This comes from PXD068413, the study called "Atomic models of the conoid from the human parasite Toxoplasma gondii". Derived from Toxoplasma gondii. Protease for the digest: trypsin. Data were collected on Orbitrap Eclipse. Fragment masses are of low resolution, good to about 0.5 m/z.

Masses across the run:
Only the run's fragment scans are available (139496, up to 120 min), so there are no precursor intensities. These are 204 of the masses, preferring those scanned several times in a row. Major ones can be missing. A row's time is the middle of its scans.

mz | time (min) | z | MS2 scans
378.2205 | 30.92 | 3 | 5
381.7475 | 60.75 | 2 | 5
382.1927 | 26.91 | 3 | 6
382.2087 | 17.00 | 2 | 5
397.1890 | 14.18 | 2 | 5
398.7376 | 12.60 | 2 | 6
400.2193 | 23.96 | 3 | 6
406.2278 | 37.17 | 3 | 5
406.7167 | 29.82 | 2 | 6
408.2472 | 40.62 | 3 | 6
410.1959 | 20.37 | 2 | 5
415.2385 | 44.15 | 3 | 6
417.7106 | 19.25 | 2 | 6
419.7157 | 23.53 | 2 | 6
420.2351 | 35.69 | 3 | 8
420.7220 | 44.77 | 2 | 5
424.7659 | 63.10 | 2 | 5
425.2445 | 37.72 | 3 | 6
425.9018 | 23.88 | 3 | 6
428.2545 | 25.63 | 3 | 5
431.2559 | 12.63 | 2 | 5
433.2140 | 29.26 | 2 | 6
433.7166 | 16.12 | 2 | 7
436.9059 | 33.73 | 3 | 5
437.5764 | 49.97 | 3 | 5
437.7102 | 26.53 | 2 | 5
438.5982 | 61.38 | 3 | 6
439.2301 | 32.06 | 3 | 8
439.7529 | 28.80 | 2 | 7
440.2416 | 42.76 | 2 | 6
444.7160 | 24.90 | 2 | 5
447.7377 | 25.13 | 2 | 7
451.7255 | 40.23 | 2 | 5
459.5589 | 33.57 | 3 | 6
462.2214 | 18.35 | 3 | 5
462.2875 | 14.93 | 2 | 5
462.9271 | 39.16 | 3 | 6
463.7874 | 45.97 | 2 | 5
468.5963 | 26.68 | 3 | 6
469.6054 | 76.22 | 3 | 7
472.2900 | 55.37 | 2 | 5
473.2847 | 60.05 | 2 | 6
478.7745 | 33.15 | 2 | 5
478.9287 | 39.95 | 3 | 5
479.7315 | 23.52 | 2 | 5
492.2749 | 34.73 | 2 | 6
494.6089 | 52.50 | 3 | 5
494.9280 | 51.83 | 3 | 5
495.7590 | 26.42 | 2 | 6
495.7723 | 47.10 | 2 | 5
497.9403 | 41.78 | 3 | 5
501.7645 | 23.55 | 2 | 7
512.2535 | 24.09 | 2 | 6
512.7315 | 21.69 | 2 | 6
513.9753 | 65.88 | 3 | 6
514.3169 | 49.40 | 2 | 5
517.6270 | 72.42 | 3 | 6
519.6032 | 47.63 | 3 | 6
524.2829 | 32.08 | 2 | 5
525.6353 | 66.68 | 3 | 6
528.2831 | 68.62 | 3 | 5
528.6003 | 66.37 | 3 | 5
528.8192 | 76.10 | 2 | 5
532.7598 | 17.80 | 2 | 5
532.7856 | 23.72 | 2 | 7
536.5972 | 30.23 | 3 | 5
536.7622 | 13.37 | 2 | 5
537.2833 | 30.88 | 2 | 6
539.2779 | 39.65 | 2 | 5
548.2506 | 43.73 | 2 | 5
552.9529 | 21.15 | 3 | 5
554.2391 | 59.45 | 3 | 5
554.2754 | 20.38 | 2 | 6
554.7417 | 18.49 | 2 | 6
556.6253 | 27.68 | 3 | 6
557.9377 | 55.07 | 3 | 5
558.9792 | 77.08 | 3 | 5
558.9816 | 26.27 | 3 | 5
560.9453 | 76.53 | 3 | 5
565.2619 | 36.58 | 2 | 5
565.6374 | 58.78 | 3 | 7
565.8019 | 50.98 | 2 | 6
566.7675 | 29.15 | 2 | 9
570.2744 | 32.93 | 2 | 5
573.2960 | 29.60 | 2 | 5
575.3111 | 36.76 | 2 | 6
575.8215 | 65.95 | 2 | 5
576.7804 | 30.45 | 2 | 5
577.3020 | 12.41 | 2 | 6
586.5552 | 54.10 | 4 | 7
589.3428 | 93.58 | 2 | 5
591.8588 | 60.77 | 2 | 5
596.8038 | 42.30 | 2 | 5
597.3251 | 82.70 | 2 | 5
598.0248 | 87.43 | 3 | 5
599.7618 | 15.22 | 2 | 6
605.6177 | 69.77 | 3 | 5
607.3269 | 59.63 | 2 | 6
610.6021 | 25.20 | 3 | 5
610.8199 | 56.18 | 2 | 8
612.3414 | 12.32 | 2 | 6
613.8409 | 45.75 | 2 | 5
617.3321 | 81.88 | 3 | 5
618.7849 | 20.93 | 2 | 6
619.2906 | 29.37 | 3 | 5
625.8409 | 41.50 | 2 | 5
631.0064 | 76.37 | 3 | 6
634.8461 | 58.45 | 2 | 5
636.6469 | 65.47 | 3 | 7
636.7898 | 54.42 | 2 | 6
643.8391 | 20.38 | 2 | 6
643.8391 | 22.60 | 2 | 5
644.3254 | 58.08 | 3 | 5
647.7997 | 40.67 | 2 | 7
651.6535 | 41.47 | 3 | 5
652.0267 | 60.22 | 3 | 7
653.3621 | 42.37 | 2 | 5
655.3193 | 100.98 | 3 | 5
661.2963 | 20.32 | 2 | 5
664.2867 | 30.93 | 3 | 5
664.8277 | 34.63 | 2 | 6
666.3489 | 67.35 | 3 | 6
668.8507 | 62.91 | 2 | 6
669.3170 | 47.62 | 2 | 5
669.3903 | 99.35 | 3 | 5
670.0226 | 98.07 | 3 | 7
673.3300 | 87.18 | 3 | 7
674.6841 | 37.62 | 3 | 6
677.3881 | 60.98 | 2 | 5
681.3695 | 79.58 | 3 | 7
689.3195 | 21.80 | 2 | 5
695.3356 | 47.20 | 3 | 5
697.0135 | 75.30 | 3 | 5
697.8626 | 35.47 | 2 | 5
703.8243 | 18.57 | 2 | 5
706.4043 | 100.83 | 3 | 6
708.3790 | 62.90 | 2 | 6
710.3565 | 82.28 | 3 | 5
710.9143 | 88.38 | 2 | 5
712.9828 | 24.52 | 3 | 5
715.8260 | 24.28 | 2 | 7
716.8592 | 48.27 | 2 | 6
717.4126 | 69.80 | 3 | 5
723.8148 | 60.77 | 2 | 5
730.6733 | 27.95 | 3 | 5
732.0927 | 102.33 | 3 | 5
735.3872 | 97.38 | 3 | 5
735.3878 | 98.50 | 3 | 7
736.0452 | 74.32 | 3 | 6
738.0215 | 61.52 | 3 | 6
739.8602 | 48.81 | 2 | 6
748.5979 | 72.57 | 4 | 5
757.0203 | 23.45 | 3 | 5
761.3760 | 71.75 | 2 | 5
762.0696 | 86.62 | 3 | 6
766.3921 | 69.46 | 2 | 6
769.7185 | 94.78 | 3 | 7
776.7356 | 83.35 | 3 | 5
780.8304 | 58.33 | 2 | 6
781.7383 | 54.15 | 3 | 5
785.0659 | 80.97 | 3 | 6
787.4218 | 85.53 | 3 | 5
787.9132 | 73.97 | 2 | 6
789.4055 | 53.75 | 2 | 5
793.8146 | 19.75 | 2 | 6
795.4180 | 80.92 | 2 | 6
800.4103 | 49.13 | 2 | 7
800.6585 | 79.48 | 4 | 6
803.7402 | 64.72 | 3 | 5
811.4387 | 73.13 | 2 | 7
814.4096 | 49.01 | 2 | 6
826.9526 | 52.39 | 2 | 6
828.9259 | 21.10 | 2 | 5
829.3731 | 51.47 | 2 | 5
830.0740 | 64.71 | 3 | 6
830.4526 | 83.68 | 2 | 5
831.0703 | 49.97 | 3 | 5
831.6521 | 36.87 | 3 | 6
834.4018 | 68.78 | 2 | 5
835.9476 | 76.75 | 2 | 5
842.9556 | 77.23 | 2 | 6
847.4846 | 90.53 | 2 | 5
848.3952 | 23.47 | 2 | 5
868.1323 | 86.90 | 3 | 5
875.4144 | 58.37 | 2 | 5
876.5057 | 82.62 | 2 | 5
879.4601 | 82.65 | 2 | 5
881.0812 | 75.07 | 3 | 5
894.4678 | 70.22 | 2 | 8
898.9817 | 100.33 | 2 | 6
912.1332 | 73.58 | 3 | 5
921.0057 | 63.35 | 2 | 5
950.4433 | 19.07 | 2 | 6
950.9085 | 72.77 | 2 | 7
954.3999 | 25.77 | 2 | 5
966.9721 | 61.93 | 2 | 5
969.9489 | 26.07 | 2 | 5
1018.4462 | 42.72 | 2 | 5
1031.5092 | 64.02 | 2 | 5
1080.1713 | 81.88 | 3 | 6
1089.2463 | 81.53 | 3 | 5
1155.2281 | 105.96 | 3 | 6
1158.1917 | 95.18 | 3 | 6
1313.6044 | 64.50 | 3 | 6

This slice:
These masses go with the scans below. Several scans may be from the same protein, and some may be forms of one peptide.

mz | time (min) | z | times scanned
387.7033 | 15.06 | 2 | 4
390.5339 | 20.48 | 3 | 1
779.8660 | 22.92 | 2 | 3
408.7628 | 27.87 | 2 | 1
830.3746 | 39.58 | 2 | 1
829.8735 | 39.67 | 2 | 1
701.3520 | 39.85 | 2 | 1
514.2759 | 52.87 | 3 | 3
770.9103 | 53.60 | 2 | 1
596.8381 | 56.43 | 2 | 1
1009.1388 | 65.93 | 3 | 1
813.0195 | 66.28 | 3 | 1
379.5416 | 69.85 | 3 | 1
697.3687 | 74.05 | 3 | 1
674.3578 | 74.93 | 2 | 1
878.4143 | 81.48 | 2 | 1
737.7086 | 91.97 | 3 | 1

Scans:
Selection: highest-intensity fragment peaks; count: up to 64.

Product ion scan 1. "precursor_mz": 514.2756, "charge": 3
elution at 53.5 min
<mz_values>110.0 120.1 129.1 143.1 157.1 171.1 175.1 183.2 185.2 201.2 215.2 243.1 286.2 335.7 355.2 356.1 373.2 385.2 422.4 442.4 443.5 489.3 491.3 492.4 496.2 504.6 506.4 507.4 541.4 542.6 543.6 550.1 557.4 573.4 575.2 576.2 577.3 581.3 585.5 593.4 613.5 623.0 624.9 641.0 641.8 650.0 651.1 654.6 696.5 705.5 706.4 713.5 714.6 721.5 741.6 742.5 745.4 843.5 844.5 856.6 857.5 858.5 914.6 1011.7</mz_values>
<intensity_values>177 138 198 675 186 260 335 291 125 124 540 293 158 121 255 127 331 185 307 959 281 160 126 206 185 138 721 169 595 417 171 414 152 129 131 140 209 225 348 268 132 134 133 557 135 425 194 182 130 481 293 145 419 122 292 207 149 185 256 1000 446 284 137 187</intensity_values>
Proposed peptide: LEEASPAHLTAFVR, confident, 99%
Protein: Uncharacterized protein (TGME49_300030, S8EQ41)
Peaks accounted for: 110.0 imm H, 120.1 imm F, 157.1 y1-18, 175.1 y1, 215.2 a2, 243.1 b2, 422.4 y7^2, 492.4 y4, 506.4 y9^2, 550.1 y10^2, 585.5 y11^2, 593.4 y5, 650.0 y12^2, 706.4 y6, 714.6 y13^2, 843.5 y7, 914.6 y8, 1011.7 y9

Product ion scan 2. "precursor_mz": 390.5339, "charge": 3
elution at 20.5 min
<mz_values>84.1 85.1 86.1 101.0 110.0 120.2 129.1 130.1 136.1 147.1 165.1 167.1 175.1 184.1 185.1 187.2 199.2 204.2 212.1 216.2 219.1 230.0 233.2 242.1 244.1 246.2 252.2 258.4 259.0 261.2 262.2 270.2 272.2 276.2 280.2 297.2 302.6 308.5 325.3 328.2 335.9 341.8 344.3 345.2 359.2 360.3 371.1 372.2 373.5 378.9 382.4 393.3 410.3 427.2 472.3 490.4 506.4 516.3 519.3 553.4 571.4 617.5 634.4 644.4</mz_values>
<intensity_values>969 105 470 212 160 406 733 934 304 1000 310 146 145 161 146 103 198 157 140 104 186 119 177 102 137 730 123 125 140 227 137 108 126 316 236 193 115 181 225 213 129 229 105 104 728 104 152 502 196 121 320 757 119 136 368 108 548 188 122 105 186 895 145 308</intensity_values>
Proposed peptide: unassigned

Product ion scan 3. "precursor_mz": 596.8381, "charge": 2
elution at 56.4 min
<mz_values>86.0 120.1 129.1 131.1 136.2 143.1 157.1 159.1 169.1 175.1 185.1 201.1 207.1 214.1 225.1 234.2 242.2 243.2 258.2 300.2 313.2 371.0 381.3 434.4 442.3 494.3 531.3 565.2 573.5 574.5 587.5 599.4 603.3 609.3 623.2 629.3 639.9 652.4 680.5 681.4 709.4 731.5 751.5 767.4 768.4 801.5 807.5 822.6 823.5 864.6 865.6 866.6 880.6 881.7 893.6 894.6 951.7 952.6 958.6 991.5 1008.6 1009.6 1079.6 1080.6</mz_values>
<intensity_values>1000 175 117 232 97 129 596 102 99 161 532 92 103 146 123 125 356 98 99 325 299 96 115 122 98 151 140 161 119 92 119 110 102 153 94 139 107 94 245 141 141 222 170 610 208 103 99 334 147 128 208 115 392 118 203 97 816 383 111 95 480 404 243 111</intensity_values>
Proposed peptide: LQALSAASYIR, confident, 99%
Protein: Uncharacterized protein (TGME49_300030, S8EQ41)
Peaks accounted for: 136.2 imm Y, 157.1 y1-18, 175.1 y1, 214.1 a2, 225.1 b2-17, 242.2 b2, 313.2 b3, 609.3 y5, 680.5 y6, 681.4 y6 iso1, 767.4 y7, 768.4 y7 iso1, 880.6 y8, 881.7 y8 iso1, 951.7 y9, 952.6 y9 iso1, 1079.6 y10, 1080.6 y10 iso1

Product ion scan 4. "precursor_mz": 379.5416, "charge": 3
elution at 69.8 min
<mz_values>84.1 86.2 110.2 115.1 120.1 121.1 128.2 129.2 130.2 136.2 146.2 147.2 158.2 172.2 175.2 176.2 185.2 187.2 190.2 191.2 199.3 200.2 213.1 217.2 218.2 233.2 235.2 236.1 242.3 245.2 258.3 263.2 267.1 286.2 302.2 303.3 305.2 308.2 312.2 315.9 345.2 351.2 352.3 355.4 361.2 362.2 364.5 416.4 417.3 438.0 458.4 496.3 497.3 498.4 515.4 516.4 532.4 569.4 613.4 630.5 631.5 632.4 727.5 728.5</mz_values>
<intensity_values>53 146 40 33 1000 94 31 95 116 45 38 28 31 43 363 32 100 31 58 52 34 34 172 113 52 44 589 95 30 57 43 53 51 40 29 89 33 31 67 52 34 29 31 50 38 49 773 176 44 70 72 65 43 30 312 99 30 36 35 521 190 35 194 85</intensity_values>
Proposed peptide: DFFPDVLKR, confident, 99%
Protein: Uncharacterized protein (TGME49_300030, S8EQ41)
Peaks accounted for: 86.2 imm L/I, 120.1 imm F, 175.2 y1, 235.2 a2, 258.3 y4^2, 263.2 b2, 303.3 y2, 315.9 y5^2, 361.2 b6^2, 364.5 y6^2, 416.4 y3, 417.3 y3 iso1, 438.0 y7^2, 515.4 y4, 516.4 y4 iso1, 630.5 y5, 631.5 y5 iso1, 727.5 y6, 728.5 y6 iso1

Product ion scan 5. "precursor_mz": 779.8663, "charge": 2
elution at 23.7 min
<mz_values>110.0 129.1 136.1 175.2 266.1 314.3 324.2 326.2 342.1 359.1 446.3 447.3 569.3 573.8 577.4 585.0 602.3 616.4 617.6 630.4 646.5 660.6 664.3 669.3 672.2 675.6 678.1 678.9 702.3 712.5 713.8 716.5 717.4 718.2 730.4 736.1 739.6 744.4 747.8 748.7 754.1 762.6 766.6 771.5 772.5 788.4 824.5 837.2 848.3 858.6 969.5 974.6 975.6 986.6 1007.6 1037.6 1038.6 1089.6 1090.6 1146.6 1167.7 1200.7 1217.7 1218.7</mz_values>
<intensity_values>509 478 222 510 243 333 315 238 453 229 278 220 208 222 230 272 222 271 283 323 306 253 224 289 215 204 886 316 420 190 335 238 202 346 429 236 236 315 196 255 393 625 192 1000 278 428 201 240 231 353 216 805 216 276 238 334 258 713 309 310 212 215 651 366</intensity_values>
Proposed peptide: GFHQDGEAAGLTAER, confident, 99%
Protein: Uncharacterized protein (TGME49_300030, S8EQ41)
Peaks accounted for: 110.0 imm H, 175.2 y1, 314.3 a3, 324.2 b3-18, 342.1 b3, 646.5 y6, 678.1 y13^2, 788.4 y8, 824.5 b8-18, 974.6 y10, 975.6 y10 iso1, 1089.6 y11, 1090.6 y11 iso1, 1167.7 b12-17, 1200.7 y12-17, 1217.7 y12, 1218.7 y12 iso1

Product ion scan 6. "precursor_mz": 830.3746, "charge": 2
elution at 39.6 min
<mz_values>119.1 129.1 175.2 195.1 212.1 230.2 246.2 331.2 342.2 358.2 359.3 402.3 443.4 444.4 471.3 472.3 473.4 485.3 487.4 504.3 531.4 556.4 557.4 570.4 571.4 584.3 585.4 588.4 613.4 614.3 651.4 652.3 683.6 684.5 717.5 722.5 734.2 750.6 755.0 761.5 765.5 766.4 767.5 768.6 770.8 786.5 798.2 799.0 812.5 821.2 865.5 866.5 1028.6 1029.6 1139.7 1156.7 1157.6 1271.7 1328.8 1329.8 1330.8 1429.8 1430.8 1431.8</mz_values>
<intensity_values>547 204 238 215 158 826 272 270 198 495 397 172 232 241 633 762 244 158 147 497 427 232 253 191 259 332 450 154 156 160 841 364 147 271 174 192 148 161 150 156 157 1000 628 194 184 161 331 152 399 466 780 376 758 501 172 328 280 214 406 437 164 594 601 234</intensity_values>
Proposed peptide: TQTGDQYVDFSQNR picked at isotope +1, confident, 99%
Protein: Uncharacterized protein (TGME49_215020, S8EVV8)
Peaks accounted for: 175.2 y1, 212.1 b2-18, 230.2 b2, 331.2 b3, 485.3 b5-18, 487.4 y4-17, 504.3 y4, 613.4 b6-18, 614.3 b6-17, 651.4 y5, 652.3 y5 iso1, 766.4 y6, 767.5 y6 iso1, 821.2 parent-18^2, 865.5 y7, 866.5 y7 iso1, 1028.6 y8, 1029.6 y8 iso1, 1139.7 y9-17, 1156.7 y9, 1157.6 y9 iso1, 1271.7 y10, 1328.8 y11, 1429.8 y12, 1430.8 y12 iso1

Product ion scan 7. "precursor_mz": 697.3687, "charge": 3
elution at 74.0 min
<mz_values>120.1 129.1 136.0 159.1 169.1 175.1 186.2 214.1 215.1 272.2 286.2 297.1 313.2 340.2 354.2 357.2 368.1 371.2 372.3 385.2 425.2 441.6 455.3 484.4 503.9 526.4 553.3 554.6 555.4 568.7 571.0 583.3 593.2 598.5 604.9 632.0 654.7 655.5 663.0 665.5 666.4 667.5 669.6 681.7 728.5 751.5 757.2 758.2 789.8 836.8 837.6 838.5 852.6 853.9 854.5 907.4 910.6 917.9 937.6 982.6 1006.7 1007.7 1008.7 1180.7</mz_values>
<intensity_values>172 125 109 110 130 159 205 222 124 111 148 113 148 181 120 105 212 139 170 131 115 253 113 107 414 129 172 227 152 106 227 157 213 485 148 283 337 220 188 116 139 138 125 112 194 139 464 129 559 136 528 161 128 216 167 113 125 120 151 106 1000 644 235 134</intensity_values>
Proposed peptide: GGGNVSAAAAASAVPGWLHIQR, confident, 99%
Protein: Transcription elongation factor SPT6 (SPT6, S8ESH5)
Peaks accounted for: 159.1 imm W, 175.1 y1, 286.2 b4 or y2-17, 357.2 a5, 368.1 b5-17, 385.2 b5, 455.3 y7^2 or b6-17, 484.4 b13-18^2, 503.9 y8^2, 553.3 y4, 666.4 y5, 837.6 b19^2, 852.6 y6, 853.9 y17^2, 1006.7 y8, 1007.7 y8 iso1

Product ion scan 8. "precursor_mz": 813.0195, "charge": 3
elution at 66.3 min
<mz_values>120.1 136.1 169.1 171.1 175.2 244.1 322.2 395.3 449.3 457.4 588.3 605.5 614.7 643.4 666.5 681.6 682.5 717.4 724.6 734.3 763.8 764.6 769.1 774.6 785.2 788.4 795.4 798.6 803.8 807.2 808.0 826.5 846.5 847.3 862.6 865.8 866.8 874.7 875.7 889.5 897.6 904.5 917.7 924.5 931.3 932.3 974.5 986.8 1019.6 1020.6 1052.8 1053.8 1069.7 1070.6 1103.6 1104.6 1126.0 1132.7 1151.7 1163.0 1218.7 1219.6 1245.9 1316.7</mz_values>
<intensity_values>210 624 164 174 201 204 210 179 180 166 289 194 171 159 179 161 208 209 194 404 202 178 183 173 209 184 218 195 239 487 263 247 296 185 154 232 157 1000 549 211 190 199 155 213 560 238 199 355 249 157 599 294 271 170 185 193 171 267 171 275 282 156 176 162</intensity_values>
Proposed peptide: LGYDQLGDEDLDEQEEHEFR, confident, 99%
Protein: Uncharacterized protein (TGME49_215020, S8EVV8)
Peaks accounted for: 120.1 imm F, 136.1 imm Y, 171.1 b2, 175.2 y1, 322.2 y2, 449.3 b4, 588.3 y4, 666.5 y10^2, 717.4 y5, 788.4 y12^2, 807.2 parent-18^3, 846.5 y6, 847.3 y6 iso1, 862.6 b8, 874.7 y14^2, 931.3 y15^2, 974.5 y7, 1052.8 y17^2, 1103.6 y8, 1218.7 y9

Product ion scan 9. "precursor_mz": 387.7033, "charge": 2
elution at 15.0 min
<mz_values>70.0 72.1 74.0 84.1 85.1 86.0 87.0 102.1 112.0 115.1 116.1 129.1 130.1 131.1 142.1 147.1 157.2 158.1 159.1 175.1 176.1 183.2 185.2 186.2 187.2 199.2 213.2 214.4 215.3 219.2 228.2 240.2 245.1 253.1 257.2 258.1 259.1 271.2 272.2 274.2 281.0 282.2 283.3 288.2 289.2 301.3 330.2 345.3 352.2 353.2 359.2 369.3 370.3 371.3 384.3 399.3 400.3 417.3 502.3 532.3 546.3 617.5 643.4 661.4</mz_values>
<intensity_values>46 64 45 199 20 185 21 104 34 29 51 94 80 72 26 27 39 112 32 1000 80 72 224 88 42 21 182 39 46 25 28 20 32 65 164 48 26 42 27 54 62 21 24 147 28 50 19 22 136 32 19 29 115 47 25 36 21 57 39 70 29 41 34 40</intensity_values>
Proposed peptide: not identified

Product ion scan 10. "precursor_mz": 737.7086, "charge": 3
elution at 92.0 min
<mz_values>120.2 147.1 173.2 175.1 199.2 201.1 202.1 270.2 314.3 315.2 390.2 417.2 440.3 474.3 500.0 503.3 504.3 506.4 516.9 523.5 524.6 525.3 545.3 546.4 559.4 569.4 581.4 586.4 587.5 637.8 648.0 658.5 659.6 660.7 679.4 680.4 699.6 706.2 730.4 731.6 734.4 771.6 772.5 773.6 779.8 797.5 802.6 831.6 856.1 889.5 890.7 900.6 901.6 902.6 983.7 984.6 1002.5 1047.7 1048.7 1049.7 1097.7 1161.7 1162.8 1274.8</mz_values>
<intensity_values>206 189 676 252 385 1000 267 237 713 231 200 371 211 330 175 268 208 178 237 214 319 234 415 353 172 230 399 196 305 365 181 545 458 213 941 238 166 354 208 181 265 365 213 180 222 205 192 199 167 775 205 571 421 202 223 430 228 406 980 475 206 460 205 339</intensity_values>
Proposed peptide: unidentified

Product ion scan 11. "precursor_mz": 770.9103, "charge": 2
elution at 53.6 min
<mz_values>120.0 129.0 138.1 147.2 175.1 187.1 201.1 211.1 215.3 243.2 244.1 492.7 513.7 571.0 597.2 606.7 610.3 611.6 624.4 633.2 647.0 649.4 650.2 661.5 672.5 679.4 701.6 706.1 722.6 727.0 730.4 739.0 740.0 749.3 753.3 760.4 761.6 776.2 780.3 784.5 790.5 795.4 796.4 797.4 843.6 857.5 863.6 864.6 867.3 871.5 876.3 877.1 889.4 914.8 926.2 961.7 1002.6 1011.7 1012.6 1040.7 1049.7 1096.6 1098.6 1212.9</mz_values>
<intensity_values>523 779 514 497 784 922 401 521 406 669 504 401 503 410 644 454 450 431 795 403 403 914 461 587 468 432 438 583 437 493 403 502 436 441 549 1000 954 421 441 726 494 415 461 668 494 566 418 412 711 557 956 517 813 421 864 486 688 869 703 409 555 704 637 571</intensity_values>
Same neutral mass as scan 1, in a different charge state and at about the same time. Recurring here: that scan's b2, y1, y7 and y9.
Proposed peptide: LEEASPAHLTAFVR, confident, 99%
Protein: Uncharacterized protein (TGME49_300030, S8EQ41)
Peaks accounted for: 120.0 imm F, 175.1 y1, 243.2 b2, 843.6 y7, 1011.7 y9, 1012.6 y9 iso1, 1098.6 y10

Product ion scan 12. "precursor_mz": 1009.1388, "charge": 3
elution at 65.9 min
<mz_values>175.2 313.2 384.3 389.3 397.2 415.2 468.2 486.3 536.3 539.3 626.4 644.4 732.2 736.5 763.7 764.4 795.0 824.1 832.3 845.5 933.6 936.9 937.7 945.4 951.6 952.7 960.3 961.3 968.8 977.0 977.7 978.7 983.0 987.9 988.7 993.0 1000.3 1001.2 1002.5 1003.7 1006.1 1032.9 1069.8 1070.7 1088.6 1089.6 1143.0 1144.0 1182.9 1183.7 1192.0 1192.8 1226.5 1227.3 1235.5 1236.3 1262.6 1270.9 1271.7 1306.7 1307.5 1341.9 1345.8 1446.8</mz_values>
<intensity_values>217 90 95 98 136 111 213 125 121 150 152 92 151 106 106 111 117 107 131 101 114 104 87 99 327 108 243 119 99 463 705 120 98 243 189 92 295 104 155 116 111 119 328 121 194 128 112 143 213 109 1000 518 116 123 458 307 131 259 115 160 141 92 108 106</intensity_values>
Proposed peptide: GAAGSAAASPFGQSGFSQTSGLHSQAEFVDR, confident, 99%
Protein: Transcription elongation factor SPT6 (SPT6, S8ESH5)
Peaks accounted for: 175.2 y1, 389.3 y3, 397.2 b6-18, 415.2 b6, 468.2 b7-18, 486.3 b7, 536.3 y4, 539.3 b8-18, 626.4 b9-18, 644.4 b9, 736.5 y6, 795.0 y22^3, 824.1 y23^3, 933.6 y17^2, 945.4 b12, 951.6 y8, 952.7 y8 iso1, 977.0 y18^2, 1069.8 y20^2, 1088.6 y9, 1089.6 y9 iso1, 1143.0 y21^2, 1183.7 y10-18, 1192.0 y22^2, 1235.5 y23^2, 1270.9 y24^2, 1341.9 y26^2, 1345.8 y12, 1446.8 y13

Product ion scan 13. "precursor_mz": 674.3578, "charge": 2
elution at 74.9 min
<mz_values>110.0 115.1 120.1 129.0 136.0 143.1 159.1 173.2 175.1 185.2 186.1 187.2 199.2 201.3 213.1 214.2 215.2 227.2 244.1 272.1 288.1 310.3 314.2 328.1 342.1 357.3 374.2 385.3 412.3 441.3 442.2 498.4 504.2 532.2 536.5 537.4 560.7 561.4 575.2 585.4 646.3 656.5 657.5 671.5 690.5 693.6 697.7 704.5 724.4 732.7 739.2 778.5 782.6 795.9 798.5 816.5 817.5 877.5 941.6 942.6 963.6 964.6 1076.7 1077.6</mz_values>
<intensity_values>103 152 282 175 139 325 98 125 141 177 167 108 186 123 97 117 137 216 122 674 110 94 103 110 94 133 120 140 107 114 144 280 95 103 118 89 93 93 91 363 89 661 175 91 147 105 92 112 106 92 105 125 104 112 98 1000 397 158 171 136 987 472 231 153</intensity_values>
Proposed peptide: AAELFC(cam)ASPLLR, confident, 99%
Protein: Uncharacterized protein (TGME49_300030, S8EQ41)
Peaks accounted for: 115.1 a2, 120.1 imm F, 143.1 b2, 175.1 y1, 244.1 a3, 272.1 b3, 357.3 a4, 385.3 b4, 498.4 y4, 585.4 y5, 656.5 y6, 657.5 y6 iso1, 798.5 y7-18, 816.5 y7, 817.5 y7 iso1, 963.6 y8, 964.6 y8 iso1, 1076.7 y9, 1077.6 y9 iso1

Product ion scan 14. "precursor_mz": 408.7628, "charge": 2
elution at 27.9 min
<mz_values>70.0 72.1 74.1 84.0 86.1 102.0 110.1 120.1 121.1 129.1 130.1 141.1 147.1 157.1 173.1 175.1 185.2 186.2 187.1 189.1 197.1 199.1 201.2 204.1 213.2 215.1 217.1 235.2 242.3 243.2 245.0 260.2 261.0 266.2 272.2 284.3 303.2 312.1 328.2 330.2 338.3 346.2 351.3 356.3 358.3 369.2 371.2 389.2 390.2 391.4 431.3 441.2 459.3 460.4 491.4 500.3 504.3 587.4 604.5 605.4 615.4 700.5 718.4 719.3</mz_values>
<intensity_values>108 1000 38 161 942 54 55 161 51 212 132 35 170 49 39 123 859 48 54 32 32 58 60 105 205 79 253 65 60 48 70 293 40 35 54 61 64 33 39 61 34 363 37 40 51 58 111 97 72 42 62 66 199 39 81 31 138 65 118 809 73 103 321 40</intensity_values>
Proposed peptide: VLLTSVGK, confident, 99%
Protein: Transcription elongation factor SPT6 (SPT6, S8ESH5)
Peaks accounted for: 86.1 imm L/I, 129.1 y1-18, 147.1 y1, 185.2 a2, 204.1 y2, 213.2 b2, 303.2 y3, 491.4 y5, 587.4 y6-17, 604.5 y6, 700.5 y7-17

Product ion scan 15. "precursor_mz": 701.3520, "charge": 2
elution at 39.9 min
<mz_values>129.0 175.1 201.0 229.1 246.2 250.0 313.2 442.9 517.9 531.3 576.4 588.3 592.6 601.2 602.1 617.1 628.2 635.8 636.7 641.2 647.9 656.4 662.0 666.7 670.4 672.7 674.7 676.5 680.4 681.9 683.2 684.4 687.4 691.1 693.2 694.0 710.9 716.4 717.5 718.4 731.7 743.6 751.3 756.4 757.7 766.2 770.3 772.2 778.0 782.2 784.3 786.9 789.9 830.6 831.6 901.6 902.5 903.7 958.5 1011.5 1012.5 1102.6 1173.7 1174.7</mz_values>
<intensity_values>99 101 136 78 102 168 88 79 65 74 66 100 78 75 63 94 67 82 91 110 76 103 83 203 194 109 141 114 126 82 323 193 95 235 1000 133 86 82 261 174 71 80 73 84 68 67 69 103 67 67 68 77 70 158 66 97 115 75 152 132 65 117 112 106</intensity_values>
Proposed peptide: EVAGSGAIGEAVDAR, confident, 99%
Protein: Transcription elongation factor SPT6 (SPT6, S8ESH5)
Peaks accounted for: 175.1 y1, 246.2 y2, 531.3 y5, 717.5 y7, 830.6 y8, 831.6 y8 iso1, 901.6 y9, 958.5 y10, 1102.6 y12, 1173.7 y13

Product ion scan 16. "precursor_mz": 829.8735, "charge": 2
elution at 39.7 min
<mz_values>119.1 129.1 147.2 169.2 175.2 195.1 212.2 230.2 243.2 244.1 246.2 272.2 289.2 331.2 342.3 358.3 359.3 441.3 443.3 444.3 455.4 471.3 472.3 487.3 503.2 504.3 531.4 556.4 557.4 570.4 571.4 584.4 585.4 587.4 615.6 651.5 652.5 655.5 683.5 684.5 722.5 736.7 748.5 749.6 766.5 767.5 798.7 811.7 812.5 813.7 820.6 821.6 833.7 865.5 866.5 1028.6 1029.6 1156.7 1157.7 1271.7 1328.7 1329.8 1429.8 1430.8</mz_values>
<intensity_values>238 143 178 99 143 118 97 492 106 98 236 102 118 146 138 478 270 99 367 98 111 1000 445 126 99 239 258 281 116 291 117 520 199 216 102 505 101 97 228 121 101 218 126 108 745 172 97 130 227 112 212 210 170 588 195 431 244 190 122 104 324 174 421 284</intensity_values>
Proposed peptide: TQTGDQYVDFSQNR, confident, 99%
Protein: Uncharacterized protein (TGME49_215020, S8EVV8)
Peaks accounted for: 175.2 y1, 212.2 b2-18, 230.2 b2, 272.2 y2-17, 289.2 y2, 331.2 b3, 487.3 y4-17, 503.2 b5, 504.3 y4, 651.5 y5, 652.5 y5 iso1, 748.5 y6-18, 766.5 y6, 767.5 y6 iso1, 865.5 y7, 866.5 y7 iso1, 1028.6 y8, 1029.6 y8 iso1, 1156.7 y9, 1157.7 y9 iso1, 1271.7 y10, 1328.7 y11, 1329.8 y11 iso1, 1429.8 y12, 1430.8 y12 iso1

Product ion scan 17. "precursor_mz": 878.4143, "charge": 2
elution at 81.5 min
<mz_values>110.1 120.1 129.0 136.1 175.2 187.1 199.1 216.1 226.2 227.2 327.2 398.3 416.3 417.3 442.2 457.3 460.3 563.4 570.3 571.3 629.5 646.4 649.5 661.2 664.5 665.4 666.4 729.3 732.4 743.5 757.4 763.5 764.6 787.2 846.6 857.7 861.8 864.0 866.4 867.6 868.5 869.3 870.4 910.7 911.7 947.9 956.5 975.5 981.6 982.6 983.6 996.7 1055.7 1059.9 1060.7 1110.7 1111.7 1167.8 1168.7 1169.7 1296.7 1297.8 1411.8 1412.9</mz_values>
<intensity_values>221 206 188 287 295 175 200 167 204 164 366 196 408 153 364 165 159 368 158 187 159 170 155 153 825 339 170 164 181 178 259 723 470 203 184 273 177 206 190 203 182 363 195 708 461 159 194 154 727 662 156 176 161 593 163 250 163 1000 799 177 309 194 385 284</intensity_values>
Proposed peptide: GGTEDEGEAFVTFLQR, confident, 99%
Protein: Transcription elongation factor SPT6 (SPT6, S8ESH5)
Peaks accounted for: 120.1 imm F, 175.2 y1, 199.1 b3-17, 216.1 b3, 327.2 b4-18, 398.3 y3-18, 416.3 y3, 417.3 y3 iso1, 442.2 b5-18, 460.3 b5, 563.4 y4, 571.3 b6-18, 646.4 b7, 664.5 y5, 665.4 y5 iso1, 757.4 b8-18, 763.5 y6, 869.3 parent-18^2, 910.7 y7, 911.7 y7 iso1, 975.5 b10-18, 981.6 y8, 1110.7 y9, 1111.7 y9 iso1, 1167.8 y10, 1168.7 y10 iso1, 1296.7 y11, 1297.8 y11 iso1, 1411.8 y12, 1412.9 y12 iso1

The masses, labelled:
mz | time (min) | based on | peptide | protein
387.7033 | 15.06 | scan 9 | unlabelled | -
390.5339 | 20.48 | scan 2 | unlabelled | -
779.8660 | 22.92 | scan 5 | GFHQDGEAAGLTAER | Uncharacterized protein (S8EQ41)
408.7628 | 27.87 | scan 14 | VLLTSVGK | SPT6
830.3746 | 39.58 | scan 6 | TQTGDQYVDFSQNR picked at isotope +1 | Uncharacterized protein (S8EVV8)
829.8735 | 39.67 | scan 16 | TQTGDQYVDFSQNR | Uncharacterized protein (S8EVV8)
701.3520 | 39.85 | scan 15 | EVAGSGAIGEAVDAR | SPT6
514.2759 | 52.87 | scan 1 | LEEASPAHLTAFVR | Uncharacterized protein (S8EQ41)
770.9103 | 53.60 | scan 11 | LEEASPAHLTAFVR | Uncharacterized protein (S8EQ41)
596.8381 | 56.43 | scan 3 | LQALSAASYIR | Uncharacterized protein (S8EQ41)
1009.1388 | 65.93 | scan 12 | GAAGSAAASPFGQSGFSQTSGLHSQAEFVDR | SPT6
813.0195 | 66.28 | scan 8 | LGYDQLGDEDLDEQEEHEFR | Uncharacterized protein (S8EVV8)
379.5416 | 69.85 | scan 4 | DFFPDVLKR | Uncharacterized protein (S8EQ41)
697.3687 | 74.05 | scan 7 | GGGNVSAAAAASAVPGWLHIQR | SPT6
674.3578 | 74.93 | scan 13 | AAELFC(cam)ASPLLR | Uncharacterized protein (S8EQ41)
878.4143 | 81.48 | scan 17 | GGTEDEGEAFVTFLQR | SPT6
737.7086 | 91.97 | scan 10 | unlabelled | -

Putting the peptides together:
- Scans 1, 3, 4, 5, 11 and 13: 5 peptides of Uncharacterized protein (TGME49_300030, S8EQ41). These scans cover residues 406-417, 455-469, 548-556, 653-666 and 834-844 of its 903 residues.
- Scans 6, 8 and 16: 2 peptides of Uncharacterized protein (TGME49_215020, S8EVV8). These scans cover residues 322-335 and 450-469 of its 530 residues.
- Scans 7, 12, 14, 15 and 17: 5 peptides of Transcription elongation factor SPT6 (SPT6, S8ESH5). These scans cover residues 970-984, 1940-1977, 2380-2387 and 3166-3196 of its 3276 residues.